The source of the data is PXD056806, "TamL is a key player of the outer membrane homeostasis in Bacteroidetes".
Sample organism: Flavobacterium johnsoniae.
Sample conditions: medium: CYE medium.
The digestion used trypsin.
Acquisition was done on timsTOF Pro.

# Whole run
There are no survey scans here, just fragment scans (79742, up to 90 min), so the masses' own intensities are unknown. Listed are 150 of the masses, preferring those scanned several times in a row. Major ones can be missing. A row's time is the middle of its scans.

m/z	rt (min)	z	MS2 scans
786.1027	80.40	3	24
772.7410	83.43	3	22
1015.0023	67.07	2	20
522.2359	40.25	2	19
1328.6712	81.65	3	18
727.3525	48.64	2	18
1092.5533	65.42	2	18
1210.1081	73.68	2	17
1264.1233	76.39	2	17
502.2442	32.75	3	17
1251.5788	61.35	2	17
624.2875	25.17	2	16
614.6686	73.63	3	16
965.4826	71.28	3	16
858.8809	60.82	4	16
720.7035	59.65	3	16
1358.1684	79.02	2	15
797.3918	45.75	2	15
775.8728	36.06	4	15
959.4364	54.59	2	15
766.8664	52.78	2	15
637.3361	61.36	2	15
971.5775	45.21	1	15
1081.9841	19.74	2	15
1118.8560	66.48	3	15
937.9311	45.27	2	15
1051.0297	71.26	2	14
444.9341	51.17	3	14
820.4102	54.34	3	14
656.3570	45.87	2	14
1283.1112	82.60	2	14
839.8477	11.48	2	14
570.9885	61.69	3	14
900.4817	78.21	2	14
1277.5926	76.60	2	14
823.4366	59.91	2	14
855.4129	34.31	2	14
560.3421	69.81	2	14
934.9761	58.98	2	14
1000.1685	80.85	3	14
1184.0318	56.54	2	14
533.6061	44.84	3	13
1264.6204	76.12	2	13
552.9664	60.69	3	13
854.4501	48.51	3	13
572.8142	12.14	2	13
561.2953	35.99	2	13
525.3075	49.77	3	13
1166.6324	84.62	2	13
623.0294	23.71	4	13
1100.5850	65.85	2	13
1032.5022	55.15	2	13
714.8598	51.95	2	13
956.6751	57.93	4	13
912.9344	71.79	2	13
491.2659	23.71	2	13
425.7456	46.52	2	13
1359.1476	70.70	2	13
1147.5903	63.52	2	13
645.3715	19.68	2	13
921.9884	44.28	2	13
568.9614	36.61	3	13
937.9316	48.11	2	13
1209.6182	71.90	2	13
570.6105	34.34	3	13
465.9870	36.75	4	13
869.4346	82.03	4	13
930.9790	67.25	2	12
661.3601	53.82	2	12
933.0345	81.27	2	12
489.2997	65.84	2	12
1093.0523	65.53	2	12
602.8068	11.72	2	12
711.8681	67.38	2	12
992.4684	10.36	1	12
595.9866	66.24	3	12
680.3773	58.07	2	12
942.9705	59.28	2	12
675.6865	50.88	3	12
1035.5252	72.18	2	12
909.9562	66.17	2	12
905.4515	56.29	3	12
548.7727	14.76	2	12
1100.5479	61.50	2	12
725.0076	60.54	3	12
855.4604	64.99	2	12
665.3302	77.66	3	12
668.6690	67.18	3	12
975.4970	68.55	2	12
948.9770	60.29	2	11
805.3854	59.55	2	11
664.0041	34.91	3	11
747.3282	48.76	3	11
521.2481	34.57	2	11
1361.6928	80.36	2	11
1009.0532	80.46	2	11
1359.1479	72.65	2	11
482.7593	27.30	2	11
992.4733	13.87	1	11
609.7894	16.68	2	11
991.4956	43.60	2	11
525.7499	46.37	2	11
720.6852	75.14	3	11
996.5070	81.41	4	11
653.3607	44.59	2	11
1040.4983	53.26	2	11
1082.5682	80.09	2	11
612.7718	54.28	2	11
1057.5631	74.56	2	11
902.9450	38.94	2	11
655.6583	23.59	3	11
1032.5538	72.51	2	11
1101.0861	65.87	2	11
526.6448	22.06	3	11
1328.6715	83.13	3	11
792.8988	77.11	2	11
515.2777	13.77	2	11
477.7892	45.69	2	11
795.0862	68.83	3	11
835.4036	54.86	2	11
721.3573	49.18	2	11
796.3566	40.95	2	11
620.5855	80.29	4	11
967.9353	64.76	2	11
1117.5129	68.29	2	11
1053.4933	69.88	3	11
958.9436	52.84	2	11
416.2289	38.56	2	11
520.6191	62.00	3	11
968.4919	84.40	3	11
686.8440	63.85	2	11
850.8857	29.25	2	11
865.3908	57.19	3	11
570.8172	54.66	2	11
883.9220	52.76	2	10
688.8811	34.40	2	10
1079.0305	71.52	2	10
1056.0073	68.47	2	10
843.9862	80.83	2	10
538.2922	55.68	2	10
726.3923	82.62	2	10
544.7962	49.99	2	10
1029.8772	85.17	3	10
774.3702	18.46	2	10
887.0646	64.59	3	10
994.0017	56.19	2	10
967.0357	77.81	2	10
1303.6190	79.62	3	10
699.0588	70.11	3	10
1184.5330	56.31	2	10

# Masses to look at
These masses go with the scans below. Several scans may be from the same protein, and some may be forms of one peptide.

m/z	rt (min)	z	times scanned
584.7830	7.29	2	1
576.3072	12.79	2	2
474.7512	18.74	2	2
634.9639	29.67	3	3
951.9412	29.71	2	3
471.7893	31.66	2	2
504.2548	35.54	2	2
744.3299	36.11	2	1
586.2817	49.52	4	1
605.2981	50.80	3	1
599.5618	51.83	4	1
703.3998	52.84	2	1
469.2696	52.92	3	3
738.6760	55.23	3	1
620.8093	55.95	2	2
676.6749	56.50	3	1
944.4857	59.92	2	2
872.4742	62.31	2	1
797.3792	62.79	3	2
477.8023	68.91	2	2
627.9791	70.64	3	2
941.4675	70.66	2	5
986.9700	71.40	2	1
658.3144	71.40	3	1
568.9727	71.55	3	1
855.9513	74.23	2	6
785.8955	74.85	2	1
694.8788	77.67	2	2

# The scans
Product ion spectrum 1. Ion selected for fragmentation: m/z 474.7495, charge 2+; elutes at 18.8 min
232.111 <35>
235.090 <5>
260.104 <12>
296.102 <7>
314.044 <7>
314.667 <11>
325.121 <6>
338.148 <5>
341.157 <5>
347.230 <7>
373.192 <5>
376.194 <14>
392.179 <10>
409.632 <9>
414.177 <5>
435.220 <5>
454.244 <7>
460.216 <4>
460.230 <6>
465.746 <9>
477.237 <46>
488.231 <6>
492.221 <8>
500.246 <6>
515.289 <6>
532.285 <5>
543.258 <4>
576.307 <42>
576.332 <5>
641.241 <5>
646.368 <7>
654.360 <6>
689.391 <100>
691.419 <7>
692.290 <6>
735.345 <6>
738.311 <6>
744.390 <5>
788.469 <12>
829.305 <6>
Interpretation: C(+57.02)VLVTGGSR (confidence 99%)
Fragment assignments: y4 376.194 | y5 477.237 | y6 576.307 | y7 689.391 | y8 788.469 | b2 260.104 | b3 373.192 | y5-NH3 460.216 | b4-H2O 454.244 | a2 232.111 | parent-H2O(2+) 465.746

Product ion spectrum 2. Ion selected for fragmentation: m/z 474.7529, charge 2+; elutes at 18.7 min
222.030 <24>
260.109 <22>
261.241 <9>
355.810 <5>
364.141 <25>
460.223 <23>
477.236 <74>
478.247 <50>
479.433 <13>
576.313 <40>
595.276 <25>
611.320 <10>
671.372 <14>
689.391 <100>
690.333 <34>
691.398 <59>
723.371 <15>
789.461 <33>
The same precursor as scan 1 and at about the same time. Shared peaks include scan 1's b2, y5, y6 and y7.
Interpretation: C(+57.02)VLVTGGSR (confidence 90%)
Fragment assignments: y5 477.236 | y6 576.313 | y7 689.391 | b2 260.109 | y5-NH3 460.223 | y7-H2O 671.372

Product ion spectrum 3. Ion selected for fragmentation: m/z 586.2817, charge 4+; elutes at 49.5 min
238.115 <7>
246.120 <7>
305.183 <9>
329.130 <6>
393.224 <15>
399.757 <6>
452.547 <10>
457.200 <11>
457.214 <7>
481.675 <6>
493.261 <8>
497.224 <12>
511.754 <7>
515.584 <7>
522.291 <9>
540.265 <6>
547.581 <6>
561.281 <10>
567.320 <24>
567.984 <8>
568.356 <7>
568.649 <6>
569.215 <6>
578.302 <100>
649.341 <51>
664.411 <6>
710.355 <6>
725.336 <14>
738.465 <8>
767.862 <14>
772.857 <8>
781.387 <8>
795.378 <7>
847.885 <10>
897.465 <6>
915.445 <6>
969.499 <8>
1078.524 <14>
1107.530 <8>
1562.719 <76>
Interpretation: KASAGYYDHLPTSGNMAGQAFR (confidence 60%)
Fragment assignments: y3 393.224 | y6 649.341 | b9(2+) 497.224 | b15 1562.719 | y5-NH3 561.281 | b15-H2O(2+) 772.857 | internal-PTSGN 457.200

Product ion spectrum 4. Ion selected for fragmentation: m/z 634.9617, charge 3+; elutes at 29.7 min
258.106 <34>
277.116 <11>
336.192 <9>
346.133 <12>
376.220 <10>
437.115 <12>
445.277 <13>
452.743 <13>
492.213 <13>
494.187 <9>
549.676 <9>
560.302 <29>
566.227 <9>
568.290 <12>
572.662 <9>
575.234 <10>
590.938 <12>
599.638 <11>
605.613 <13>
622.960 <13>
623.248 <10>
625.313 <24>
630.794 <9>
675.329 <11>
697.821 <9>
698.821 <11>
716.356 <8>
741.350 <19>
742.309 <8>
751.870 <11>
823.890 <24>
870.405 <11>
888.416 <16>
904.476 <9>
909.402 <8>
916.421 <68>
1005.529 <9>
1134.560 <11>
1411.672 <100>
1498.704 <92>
Interpretation: AGEFSYNETTDKDINAK (confidence 99%)
Fragment assignments: y4 445.277 | y5 560.302 | y8 904.476 | y8(2+) 452.743 | y9 1005.529 | y10 1134.560 | y12 1411.672 | y13 1498.704 | y16(2+) 916.421 | b3 258.106 | b5 492.213 | y6-NH3(2+) 336.192 | y12-NH3(2+) 697.821 | y13-NH3(2+) 741.350 | internal-EF 277.116 | internal-SYNE 494.187

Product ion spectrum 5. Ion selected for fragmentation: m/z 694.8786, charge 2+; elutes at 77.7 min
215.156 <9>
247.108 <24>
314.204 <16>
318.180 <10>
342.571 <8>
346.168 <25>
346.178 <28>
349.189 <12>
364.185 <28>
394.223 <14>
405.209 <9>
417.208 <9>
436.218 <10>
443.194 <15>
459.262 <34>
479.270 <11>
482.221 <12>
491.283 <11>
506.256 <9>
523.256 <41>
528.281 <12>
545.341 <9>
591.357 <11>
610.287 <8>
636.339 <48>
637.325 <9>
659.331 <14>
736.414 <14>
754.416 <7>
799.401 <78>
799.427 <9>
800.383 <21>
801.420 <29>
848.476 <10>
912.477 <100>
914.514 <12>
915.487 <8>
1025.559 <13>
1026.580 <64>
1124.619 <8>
Interpretation: YTVLLYLSSMAK (confidence 99%)
Fragment assignments: y3 349.189 | y4 436.218 | y5 523.256 | y6 636.339 | y7 799.401 | y8 912.477 | y9 1025.559 | y10 1124.619 | b3 364.185 | b2-H2O 247.108 | b3-H2O 346.178 | b4-H2O 459.262 | b7-H2O 848.476 | internal-TVL 314.204

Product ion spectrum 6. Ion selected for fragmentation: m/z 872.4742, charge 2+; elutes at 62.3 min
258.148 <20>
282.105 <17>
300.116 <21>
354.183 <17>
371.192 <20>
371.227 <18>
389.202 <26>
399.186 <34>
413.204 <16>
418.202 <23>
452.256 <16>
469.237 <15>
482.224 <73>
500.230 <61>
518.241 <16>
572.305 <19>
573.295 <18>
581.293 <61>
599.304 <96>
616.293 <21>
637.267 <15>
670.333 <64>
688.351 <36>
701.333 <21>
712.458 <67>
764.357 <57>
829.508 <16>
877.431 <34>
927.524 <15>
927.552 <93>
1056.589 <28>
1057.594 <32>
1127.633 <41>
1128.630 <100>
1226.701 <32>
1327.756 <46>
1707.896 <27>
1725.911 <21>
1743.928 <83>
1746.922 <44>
Interpretation: ETSVTVAETNPILIEK (confidence 90%)
Fragment assignments: y6 712.458 | y8 927.552 | y9 1056.589 | y10 1127.633 | y11 1226.701 | y12 1327.756 | b5 518.241 | b7 688.351 | y2-H2O 258.148 | y3-H2O 371.227 | b3-H2O 300.116 | b4-H2O 399.186 | b5-H2O 500.230 | b6-H2O 599.304 | b7-H2O 670.333 | parent 1743.928 | internal-TSVT 389.202 | y9 isotope 1057.594

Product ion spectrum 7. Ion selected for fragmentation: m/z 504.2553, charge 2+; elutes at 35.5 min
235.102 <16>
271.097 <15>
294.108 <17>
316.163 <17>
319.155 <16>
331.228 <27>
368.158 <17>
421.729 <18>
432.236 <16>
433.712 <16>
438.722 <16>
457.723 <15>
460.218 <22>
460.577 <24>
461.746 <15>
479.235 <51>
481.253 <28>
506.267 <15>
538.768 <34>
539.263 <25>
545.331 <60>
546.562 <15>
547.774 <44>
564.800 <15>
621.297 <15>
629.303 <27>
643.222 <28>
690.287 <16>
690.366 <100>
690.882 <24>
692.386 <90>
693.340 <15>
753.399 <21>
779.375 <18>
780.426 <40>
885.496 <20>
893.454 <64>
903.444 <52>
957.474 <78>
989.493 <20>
Interpretation: NGGSMVMLAK (confidence 90%)
Fragment assignments: y3 331.228 | y6 692.386 | y9 893.454 | y9-NH3(2+) 438.722

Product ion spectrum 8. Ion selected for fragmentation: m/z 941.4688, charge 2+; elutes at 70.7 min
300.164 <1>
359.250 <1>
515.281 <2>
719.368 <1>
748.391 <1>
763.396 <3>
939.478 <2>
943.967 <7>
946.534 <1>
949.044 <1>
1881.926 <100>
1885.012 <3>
Interpretation: KGESIFTGVDDAEWLSK (confidence 60%)
Fragment assignments: b5 515.281 | b7 763.396 | parent 1881.926

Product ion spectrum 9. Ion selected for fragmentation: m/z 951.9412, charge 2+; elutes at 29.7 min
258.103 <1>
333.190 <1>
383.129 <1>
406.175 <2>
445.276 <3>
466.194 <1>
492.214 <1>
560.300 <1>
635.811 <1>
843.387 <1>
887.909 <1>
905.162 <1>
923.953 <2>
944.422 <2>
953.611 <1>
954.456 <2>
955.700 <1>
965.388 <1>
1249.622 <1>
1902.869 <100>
Same neutral mass as scan 4, in a different charge state and at about the same time. Shared peaks include scan 4's b5, y4 and y5.
Interpretation: AGEFSYNETTDKDINAK (confidence 90%)
Fragment assignments: y4 445.276 | y5 560.300 | y15(2+) 887.909 | b5 492.214 | parent 1902.869

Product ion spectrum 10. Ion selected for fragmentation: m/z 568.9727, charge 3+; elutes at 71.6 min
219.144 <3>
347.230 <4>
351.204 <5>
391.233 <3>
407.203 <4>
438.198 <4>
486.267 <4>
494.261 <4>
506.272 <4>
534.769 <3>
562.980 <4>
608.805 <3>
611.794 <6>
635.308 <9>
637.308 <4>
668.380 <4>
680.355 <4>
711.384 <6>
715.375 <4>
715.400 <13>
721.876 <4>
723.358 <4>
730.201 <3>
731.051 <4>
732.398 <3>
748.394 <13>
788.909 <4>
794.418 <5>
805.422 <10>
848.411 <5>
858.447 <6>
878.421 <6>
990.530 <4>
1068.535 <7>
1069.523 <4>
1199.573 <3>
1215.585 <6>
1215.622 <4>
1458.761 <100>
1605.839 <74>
Interpretation: VFSRPQIELEDMLK (confidence 99%)
Fragment assignments: y3 391.233 | y4 506.272 | y5 635.308 | y6 748.394 | y8 990.530 | y10 1215.622 | y12 1458.761 | y13 1605.839 | b6 715.400 | b12(2+) 723.358 | y13-H2O(2+) 794.418

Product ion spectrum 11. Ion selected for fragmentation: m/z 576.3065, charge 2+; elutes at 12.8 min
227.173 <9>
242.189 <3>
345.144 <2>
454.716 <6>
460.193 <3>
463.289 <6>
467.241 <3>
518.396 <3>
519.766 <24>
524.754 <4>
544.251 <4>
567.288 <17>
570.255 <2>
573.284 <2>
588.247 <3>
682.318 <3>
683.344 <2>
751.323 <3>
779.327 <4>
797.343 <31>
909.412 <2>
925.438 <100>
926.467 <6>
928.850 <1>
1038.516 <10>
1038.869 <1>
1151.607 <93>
Interpretation: ILKDDTQYR (confidence 99%)
Fragment assignments: y4 567.288 | y5 682.318 | y6 797.343 | y7 925.438 | y8 1038.516 | y8(2+) 519.766 | b2 227.173 | y6-H2O 779.327 | y7-NH3(2+) 454.716 | parent 1151.607

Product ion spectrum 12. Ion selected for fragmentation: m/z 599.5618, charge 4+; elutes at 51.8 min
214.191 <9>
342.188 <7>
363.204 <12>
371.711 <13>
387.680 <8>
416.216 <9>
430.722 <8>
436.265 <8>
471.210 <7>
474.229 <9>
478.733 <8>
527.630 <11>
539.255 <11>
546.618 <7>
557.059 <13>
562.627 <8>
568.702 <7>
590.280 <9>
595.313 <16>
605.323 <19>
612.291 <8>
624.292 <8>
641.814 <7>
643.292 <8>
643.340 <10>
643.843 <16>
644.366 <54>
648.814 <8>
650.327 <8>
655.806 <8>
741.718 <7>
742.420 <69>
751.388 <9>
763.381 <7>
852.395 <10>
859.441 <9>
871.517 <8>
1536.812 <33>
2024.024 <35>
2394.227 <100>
Interpretation: GDAKPDKFSYSDLTKPLTQQR (confidence 60%)
Fragment assignments: y6 742.420 | y6(2+) 371.711 | y13 1536.812 | y17 2024.024 | y19(3+) 741.718 | b8 859.441 | y6-NH3(2+) 363.204 | b11-NH3(2+) 590.280 | parent-NH3(4+) 595.313

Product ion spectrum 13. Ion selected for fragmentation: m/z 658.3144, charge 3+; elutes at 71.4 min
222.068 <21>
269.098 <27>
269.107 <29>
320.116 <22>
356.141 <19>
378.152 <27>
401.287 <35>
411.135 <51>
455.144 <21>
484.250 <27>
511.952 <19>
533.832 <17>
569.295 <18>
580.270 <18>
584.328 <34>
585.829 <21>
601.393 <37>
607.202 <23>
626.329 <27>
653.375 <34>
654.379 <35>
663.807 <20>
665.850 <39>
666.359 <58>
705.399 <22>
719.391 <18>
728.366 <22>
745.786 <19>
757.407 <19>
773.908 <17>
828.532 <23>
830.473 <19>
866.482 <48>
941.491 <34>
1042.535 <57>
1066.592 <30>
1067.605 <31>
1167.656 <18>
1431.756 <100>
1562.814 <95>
Interpretation: SC(+57.02)YMTYTSLNVHDILR (confidence 99%)
Fragment assignments: y3 401.287 | y5 653.375 | y7 866.482 | y9 1066.592 | y10 1167.656 | y10(2+) 584.328 | y11(2+) 665.850 | y12 1431.756 | y13 1562.814 | b3 411.135 | internal-C(+57.02)YM 455.144

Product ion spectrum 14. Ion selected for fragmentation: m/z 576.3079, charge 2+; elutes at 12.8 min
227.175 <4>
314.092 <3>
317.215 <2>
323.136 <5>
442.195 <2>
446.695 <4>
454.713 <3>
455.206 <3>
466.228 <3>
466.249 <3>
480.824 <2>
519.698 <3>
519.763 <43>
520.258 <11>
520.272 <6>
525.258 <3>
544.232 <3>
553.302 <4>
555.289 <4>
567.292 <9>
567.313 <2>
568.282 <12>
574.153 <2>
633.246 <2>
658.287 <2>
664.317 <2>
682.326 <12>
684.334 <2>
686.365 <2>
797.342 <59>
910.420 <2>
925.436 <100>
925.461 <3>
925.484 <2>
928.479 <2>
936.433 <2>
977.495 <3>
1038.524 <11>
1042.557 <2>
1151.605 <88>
The same precursor as scan 11 and at about the same time. Shared peaks include that scan's b2, y4, y5, y6, y7, y8 and y8(2+).
Interpretation: ILKDDTQYR (confidence 99%)
Fragment assignments: y3 466.249 | y4 567.292 | y5 682.326 | y6 797.342 | y7 925.436 | y8 1038.524 | y8(2+) 519.763 | b2 227.175 | b6 686.365 | b8 977.495 | y7-NH3(2+) 454.713 | b5-H2O 567.313 | parent 1151.605

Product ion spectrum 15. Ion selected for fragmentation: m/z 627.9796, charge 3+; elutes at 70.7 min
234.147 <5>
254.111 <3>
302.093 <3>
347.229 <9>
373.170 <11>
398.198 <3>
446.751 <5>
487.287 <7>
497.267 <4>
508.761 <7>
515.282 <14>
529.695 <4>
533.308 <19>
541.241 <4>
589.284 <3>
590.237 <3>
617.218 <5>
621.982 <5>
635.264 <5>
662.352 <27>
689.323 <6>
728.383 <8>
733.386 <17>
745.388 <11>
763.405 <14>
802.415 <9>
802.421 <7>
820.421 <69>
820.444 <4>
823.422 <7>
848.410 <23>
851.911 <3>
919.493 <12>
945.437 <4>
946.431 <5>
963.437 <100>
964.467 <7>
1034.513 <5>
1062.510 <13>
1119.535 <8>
Interpretation: KGESIFTGVDDAEWLSK (confidence 99%)
Fragment assignments: y2 234.147 | y3 347.229 | y4 533.308 | y6 733.386 | y7 848.410 | y8 963.437 | y9 1062.510 | y10 1119.535 | b5 515.282 | b6 662.352 | b7 763.405 | b8 820.421 | b9 919.493 | b10 1034.513 | y8-H2O 945.437 | b5-H2O 497.267 | b7-H2O 745.388 | b8-H2O 802.415 | b10-H2O(2+) 508.761 | a5 487.287 | parent-H2O(3+) 621.982 | internal-TGVD 373.170

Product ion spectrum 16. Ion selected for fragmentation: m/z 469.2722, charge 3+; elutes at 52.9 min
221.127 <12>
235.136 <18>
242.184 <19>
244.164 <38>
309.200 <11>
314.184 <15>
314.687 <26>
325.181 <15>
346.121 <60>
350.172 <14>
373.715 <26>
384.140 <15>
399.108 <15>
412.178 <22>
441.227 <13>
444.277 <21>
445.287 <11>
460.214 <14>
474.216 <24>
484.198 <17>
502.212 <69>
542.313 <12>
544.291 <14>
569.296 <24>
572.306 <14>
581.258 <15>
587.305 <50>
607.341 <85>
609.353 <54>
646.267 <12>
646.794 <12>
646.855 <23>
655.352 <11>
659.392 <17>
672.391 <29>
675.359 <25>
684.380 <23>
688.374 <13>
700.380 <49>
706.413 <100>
Interpretation: IKTDEIVYSIPK (confidence 99%)
Fragment assignments: y2 244.164 | y4 444.277 | y5 607.341 | y6 706.413 | y11(2+) 646.855 | b2 242.184 | b5 587.305 | b6 700.380 | b4-NH3 441.227 | b5-H2O 569.296 | a6 672.391 | internal-TDE 346.121 | internal-KTDE 474.216

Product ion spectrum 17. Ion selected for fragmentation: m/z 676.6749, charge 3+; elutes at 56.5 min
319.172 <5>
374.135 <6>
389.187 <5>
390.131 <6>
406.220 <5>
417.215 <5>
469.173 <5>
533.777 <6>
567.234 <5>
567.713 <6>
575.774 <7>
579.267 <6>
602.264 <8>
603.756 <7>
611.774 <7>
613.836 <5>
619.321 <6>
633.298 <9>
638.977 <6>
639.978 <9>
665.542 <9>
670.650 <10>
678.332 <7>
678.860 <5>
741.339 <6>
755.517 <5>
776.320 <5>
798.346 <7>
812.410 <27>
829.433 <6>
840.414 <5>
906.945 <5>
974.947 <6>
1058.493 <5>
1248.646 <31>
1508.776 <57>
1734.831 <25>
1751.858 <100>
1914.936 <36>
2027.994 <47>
Interpretation: IYQDPYPILKDDTQYR (confidence 45%)
Fragment assignments: y10 1248.646 | y12 1508.776 | y13(2+) 812.410 | y14 1751.858 | y15 1914.936 | y15(3+) 638.977 | y14-NH3 1734.831

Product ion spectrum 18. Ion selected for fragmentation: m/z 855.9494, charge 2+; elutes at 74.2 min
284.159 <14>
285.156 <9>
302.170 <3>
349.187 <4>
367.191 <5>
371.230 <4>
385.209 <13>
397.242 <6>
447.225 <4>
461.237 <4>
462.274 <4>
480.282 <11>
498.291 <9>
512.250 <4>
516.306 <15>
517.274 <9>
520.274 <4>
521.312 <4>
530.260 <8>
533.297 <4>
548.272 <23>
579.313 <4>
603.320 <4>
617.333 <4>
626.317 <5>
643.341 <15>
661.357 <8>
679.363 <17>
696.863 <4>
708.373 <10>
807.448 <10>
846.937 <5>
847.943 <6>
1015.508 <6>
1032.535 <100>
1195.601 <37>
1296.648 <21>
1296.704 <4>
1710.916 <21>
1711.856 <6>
Interpretation: ITSLTYPEVGEFLNK (confidence 90%)
Fragment assignments: y4 521.312 | y9 1032.535 | y10 1195.601 | y11 1296.648 | b3 302.170 | b5 516.306 | b6 679.363 | y9-NH3 1015.508 | y12-NH3(2+) 696.863 | b3-H2O 284.159 | b4-H2O 397.242 | b5-H2O 498.291 | b6-H2O 661.357 | parent-H2O(2+) 846.937 | internal-GEFL 447.225

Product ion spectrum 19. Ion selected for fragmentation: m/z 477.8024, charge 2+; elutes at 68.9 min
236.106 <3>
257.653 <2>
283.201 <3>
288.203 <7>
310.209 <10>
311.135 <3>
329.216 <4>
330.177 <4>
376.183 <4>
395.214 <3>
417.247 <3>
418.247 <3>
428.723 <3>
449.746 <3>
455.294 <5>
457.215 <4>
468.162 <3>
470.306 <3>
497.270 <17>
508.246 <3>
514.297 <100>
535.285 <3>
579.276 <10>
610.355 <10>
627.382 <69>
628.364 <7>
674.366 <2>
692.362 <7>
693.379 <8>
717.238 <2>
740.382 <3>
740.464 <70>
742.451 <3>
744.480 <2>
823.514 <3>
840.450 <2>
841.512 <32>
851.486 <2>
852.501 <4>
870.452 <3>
Interpretation: LTIIPELR (confidence 99%)
Fragment assignments: y2 288.203 | y3 417.247 | y4 514.297 | y4(2+) 257.653 | y5 627.382 | y6 740.464 | y7 841.512 | y4-NH3 497.270 | y5-NH3 610.355 | b3-H2O 310.209
Likely interfering peptide: DFLADVM(+15.99)K/2 at m/z 477.73, with b3 376.183 | y4 508.246 | y5 579.276 | y6 692.362

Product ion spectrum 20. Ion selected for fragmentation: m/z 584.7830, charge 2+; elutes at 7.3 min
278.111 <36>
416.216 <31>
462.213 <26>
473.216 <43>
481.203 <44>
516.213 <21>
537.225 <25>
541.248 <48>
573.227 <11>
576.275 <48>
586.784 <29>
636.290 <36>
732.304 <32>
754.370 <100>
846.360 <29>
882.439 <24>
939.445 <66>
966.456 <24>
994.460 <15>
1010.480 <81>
Interpretation: GTAGQTNYSAAK (confidence 90%)
Fragment assignments: y7 754.370 | y8 882.439 | y9 939.445 | y10 1010.480 | y6-NH3 636.290 | parent-NH3(2+) 576.275

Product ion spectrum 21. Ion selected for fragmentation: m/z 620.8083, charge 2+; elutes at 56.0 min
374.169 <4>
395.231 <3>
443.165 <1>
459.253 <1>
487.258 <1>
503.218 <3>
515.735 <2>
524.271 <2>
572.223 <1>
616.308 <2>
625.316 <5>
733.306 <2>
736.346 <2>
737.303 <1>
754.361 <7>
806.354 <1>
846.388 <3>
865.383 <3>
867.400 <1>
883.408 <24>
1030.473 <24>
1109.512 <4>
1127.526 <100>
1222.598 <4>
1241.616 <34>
Interpretation: LPFEETETFK (confidence 99%)
Fragment assignments: y3 395.231 | y4 524.271 | y5 625.316 | y6 754.361 | y7 883.408 | y8 1030.473 | y8(2+) 515.735 | y9 1127.526 | b4 487.258 | b5 616.308 | b7 846.388 | y6-H2O 736.346 | y7-H2O 865.383 | y9-H2O 1109.512 | internal-PFE 374.169 | internal-PFEETE 733.306

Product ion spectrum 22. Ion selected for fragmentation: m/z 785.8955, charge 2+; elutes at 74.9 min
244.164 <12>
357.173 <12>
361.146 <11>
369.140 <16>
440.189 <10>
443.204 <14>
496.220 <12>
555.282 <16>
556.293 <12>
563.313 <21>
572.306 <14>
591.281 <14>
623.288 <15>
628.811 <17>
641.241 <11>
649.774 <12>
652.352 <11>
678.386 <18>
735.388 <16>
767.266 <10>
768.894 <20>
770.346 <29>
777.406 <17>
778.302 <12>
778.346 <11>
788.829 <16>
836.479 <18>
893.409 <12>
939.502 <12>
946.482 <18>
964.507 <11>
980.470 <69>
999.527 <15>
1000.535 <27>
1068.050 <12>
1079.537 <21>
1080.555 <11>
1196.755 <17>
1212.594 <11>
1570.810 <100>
Interpretation: YSQIVPISMFEEK (confidence 90%)
Fragment assignments: y6 770.346 | y8 980.470 | y9 1079.537 | b3-H2O 361.146

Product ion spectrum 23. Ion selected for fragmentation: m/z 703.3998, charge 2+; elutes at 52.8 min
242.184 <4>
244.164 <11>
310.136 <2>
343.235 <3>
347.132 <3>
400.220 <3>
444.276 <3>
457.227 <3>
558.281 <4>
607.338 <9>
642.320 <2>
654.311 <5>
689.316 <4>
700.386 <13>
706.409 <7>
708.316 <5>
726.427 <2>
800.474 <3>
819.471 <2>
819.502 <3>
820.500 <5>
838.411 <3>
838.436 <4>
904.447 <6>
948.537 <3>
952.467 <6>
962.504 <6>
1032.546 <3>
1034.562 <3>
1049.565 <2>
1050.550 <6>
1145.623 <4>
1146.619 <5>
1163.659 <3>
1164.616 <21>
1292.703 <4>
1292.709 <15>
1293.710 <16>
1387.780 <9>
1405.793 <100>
Same neutral mass as scan 16, at another charge and at about the same time. Shared peaks include scan 16's b2, b6, y2, y4, y5 and y6.
Interpretation: IKTDEIVYSIPK (confidence 99%)
Fragment assignments: y2 244.164 | y4 444.276 | y5 607.338 | y6 706.409 | y7 819.502 | y8 948.537 | y10 1164.616 | y11 1292.709 | b2 242.184 | b3 343.235 | b6 700.386 | b8 962.504 | b9 1049.565 | y10-H2O 1146.619 | b10-NH3 1145.623 | parent 1405.793 | internal-DEIV 457.227 | y11 isotope 1293.710

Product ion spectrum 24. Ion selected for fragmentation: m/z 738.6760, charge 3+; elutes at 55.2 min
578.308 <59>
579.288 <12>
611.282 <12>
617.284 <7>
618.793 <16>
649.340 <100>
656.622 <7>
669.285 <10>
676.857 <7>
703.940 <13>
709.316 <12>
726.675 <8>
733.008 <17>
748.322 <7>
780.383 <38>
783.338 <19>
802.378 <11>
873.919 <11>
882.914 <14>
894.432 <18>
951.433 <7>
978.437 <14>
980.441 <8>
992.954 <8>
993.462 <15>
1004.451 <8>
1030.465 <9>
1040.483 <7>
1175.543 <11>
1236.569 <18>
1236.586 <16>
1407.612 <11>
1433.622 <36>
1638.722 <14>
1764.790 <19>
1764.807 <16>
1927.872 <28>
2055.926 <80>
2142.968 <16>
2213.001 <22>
Interpretation: ASAGYYDHLPTSGNMAGQAFR (confidence 99%)
Fragment assignments: y5 578.308 | y6 649.340 | y7 780.383 | y8 894.432 | y9 951.433 | y12 1236.586 | y12(2+) 618.793 | y16 1764.807 | y16(2+) 882.914 | y17 1927.872 | y18(2+) 992.954 | y19 2055.926 | y20 2142.968 | b9 978.437 | b15(2+) 783.338 | y16-H2O(2+) 873.919 | b14-NH3(2+) 709.316 | parent-NH3(3+) 733.008 | y18(2+) isotope 993.462

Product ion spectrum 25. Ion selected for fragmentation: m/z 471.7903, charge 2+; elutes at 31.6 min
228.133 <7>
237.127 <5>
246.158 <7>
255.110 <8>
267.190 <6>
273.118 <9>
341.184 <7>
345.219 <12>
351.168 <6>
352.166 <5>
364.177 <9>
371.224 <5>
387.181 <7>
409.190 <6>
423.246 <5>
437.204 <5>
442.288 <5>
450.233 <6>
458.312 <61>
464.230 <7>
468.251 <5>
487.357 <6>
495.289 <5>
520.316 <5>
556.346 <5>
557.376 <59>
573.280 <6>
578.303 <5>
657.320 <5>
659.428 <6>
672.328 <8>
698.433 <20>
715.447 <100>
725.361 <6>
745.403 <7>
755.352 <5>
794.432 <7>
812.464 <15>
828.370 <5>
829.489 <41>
Interpretation: LNGTVIVAR (confidence 99%)
Fragment assignments: y2 246.158 | y3 345.219 | y4 458.312 | y5 557.376 | y7 715.447 | y8 829.489 | b2 228.133 | y7-NH3 698.433 | y8-NH3 812.464 | b5-NH3 468.251 | internal-NGT-H2O 255.110 | internal-NGT 273.118

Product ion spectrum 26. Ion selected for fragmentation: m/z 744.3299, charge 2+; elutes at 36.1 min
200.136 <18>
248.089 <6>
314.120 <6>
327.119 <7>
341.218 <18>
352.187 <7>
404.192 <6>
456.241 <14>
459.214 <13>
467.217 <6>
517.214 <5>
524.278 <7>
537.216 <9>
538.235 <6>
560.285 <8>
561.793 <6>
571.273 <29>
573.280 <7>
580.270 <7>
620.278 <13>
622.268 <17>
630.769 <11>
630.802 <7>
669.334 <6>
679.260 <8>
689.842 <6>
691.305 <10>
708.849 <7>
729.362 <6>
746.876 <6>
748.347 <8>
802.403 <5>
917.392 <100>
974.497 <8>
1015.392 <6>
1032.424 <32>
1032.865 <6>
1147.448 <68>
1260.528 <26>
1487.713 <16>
Interpretation: NILDDPEATDNDR (confidence 99%)
Fragment assignments: y3 404.192 | y6 691.305 | y8 917.392 | y9 1032.424 | y10 1147.448 | y11 1260.528 | y11(2+) 630.769 | b3 341.218 | b4 456.241 | b5 571.273 | y9-NH3 1015.392 | y11-NH3(2+) 622.268 | a2 200.136

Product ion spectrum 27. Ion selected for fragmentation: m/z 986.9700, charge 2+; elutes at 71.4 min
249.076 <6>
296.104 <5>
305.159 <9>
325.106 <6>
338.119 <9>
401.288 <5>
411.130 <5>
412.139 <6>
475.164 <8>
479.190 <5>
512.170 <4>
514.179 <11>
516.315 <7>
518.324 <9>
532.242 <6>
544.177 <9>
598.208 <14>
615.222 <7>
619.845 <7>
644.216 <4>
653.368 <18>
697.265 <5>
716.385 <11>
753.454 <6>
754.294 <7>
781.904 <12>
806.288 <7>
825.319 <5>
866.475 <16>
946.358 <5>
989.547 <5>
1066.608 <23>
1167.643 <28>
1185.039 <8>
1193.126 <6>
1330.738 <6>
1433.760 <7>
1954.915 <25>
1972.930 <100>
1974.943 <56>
Same neutral mass as scan 13, at another charge and at about the same time. Shared peaks include scan 13's b3, y3, y5, y7, y9 and y10.
Interpretation: SC(+57.02)YMTYTSLNVHDILR (confidence 99%)
Fragment assignments: y3 401.288 | y4 516.315 | y5 653.368 | y7 866.475 | y9 1066.608 | y10 1167.643 | y11 1330.738 | y12(2+) 716.385 | y13(2+) 781.904 | b3 411.130 | b6 806.288 | parent 1972.930

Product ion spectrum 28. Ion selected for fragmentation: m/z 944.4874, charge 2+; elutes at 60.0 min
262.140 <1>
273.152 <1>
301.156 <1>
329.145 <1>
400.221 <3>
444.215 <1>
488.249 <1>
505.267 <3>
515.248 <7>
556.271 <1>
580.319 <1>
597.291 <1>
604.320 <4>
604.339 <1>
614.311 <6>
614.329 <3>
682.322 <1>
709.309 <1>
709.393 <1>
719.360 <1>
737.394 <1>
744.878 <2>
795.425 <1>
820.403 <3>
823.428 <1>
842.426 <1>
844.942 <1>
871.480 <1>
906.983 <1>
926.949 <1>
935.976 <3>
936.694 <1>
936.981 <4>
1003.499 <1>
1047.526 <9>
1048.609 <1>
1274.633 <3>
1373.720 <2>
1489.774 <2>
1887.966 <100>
Interpretation: SNVVDVNINLTDVKDDK (confidence 99%)
Fragment assignments: y2 262.140 | y4 505.267 | y5 604.339 | y6 719.360 | y7 820.403 | y9 1047.526 | y12 1373.720 | y13(2+) 744.878 | b3 301.156 | b4 400.221 | b5 515.248 | b6 614.311 | b6-NH3 597.291 | b8-H2O 823.428 | a3 273.152 | parent-NH3(2+) 935.976 | parent 1887.966 | internal-DVN 329.145

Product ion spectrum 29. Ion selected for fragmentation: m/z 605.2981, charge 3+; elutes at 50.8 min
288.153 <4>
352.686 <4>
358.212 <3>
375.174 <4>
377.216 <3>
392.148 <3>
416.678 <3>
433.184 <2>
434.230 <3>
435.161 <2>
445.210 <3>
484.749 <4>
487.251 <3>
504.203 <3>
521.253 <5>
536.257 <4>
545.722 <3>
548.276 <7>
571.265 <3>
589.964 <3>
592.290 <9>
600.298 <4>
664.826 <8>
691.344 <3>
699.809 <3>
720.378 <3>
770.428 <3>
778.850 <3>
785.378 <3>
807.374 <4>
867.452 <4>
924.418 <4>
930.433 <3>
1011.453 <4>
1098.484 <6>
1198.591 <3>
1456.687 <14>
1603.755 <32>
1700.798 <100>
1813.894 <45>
Compared with scan 21, this peptide measures about 573.27 Da heavier. The peaks in common include that scan's b4. Moved by the same mass: scan 21's y5 to 1198.591 (y11 here), y7 to 1456.687 (y13 here), y8 to 1603.755 (y14 here), y9 to 1700.798 (y15 here).
Interpretation: LPFEETETFKATDASK (confidence 99%)
Fragment assignments: y5 521.253 | y6 592.290 | y7 720.378 | y8 867.452 | y8(2+) 434.230 | y9(2+) 484.749 | y11 1198.591 | y13 1456.687 | y14 1603.755 | y15 1700.798 | b3 358.212 | b4 487.251 | y3-NH3 288.153 | internal-TFK 377.216
Likely interfering peptide: ISSFDNFEPR/2 at m/z 606.29, with y4 548.276 | y7 924.418 | y8 1011.453 | y9 1098.484

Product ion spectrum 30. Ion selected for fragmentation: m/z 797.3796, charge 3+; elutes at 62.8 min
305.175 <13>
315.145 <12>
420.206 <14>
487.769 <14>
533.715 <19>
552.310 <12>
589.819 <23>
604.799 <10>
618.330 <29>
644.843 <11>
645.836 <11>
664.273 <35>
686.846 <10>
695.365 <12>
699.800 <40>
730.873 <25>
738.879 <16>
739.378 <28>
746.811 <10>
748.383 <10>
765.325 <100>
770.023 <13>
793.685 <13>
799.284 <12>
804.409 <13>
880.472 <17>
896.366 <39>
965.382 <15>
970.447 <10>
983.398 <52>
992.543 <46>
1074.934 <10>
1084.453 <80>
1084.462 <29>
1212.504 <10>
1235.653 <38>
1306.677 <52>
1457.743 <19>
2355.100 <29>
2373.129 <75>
Interpretation: VTITHPETLWGATSMTDEDASK (confidence 90%)
Fragment assignments: y4 420.206 | y6 664.273 | y7 765.325 | y8 896.366 | y9 983.398 | y10 1084.453 | y12 1212.504 | y13(2+) 699.800 | b5 552.310 | b9 992.543 | b10(2+) 589.819 | b11 1235.653 | b11(2+) 618.330 | b12 1306.677 | y9-H2O 965.382 | y10-H2O(2+) 533.715 | b9-H2O(2+) 487.769 | b12-H2O(2+) 644.843 | b13-H2O(2+) 695.365 | b14-H2O(2+) 738.879 | b15-H2O(2+) 804.409 | internal-WGA 315.145 | b14-H2O(2+) isotope 739.378

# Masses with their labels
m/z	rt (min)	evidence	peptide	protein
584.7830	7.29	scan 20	GTAGQTNYSAAK	3-oxoacyl-[acyl-carrier protein] reductase (A0A1M6Q024)
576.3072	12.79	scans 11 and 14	ILKDDTQYR	Fumarate hydratase class I (A5FLK6)
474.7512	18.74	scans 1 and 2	C(+57.02)VLVTGGSR	3-oxoacyl-[acyl-carrier protein] reductase (A0A1M6Q024)
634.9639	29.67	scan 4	AGEFSYNETTDKDINAK	Putative beta-barrel porin-2, OmpL-like. bbp2 (A0A1M5JHC9)
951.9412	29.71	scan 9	AGEFSYNETTDKDINAK	Putative beta-barrel porin-2, OmpL-like. bbp2 (A0A1M5JHC9)
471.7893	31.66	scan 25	LNGTVIVAR	Fumarate hydratase class I (A5FLK6)
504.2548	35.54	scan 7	NGGSMVMLAK	Fumarate hydratase class I (A5FLK6)
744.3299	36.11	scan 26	NILDDPEATDNDR	Fumarate hydratase class I (A5FLK6)
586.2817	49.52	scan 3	KASAGYYDHLPTSGNMAGQAFR (uncertain)	Fumarate hydratase class I (A5FLK6), if the peptide is right
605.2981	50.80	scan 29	LPFEETETFKATDASK	Peptidase family M61 domain protein (A5FHC7)
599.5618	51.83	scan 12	GDAKPDKFSYSDLTKPLTQQR (uncertain)	mnmG, if the peptide is right
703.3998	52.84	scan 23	IKTDEIVYSIPK	Peptidase family M61 domain protein (A5FHC7)
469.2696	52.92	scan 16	IKTDEIVYSIPK	Peptidase family M61 domain protein (A5FHC7)
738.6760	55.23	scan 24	ASAGYYDHLPTSGNMAGQAFR	Fumarate hydratase class I (A5FLK6)
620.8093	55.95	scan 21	LPFEETETFK	Peptidase family M61 domain protein (A5FHC7)
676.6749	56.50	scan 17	IYQDPYPILKDDTQYR (only a guess)	Fumarate hydratase class I (A5FLK6), if the peptide is right
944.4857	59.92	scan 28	SNVVDVNINLTDVKDDK	Peptidase family M61 domain protein (A5FHC7)
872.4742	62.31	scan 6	ETSVTVAETNPILIEK	mnmG
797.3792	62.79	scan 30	VTITHPETLWGATSMTDEDASK	Peptidase family M61 domain protein (A5FHC7)
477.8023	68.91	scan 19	LTIIPELR	Putative beta-barrel porin-2, OmpL-like. bbp2 (A0A1M5JHC9)
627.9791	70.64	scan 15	KGESIFTGVDDAEWLSK	Fumarate hydratase class I (A5FLK6)
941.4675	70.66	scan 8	KGESIFTGVDDAEWLSK (uncertain)	Fumarate hydratase class I (A5FLK6), if the peptide is right
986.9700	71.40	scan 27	SC(+57.02)YMTYTSLNVHDILR	mnmG
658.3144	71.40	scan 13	SC(+57.02)YMTYTSLNVHDILR	mnmG
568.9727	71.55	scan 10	VFSRPQIELEDMLK	mnmG
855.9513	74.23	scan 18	ITSLTYPEVGEFLNK	Peptidase family M61 domain protein (A5FHC7)
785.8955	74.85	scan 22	YSQIVPISMFEEK	Fumarate hydratase class I (A5FLK6)
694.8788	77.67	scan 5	YTVLLYLSSMAK	Peptidase family M61 domain protein (A5FHC7)

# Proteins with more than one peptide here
- Scans 1, 2 and 20: 2 peptides of 3-oxoacyl-[acyl-carrier protein] reductase (SAMN05444388_101842, A0A1M6Q024). These scans cover residues 3-11 and 147-158 of its 243 residues.
- Scans 4, 9 and 19: 2 peptides of Putative beta-barrel porin-2, OmpL-like. bbp2 (SAMN05444388_102523, A0A1M5JHC9). These scans cover residues 89-105 and 325-332 of its 363 residues.
- Scans 5, 16, 18, 21, 23, 28, 29 and 30: 7 peptides of Peptidase family M61 domain protein (Fjoh_2360, A5FHC7). These scans cover residues 26-42, 52-63, 168-189, 264-275, 459-473 and 592-607 of its 617 residues.
- Scans 6, 10, 13 and 27: 3 peptides of tRNA uridine 5-carboxymethylaminomethyl modification enzyme MnmG (mnmG, A5FL86). These scans cover residues 240-255, 481-496 and 510-523 of its 623 residues. Scan 12 may belong here too.
- Scans 7, 11, 14, 15, 22, 24, 25 and 26: 7 peptides of Fumarate hydratase class I (Fjoh_0881, A5FLK6). These scans cover residues 12-20, 70-82, 115-131, 144-156, 246-266, 381-389 and 450-459 of its 534 residues. Scans 3, 8 and 17 may belong here too.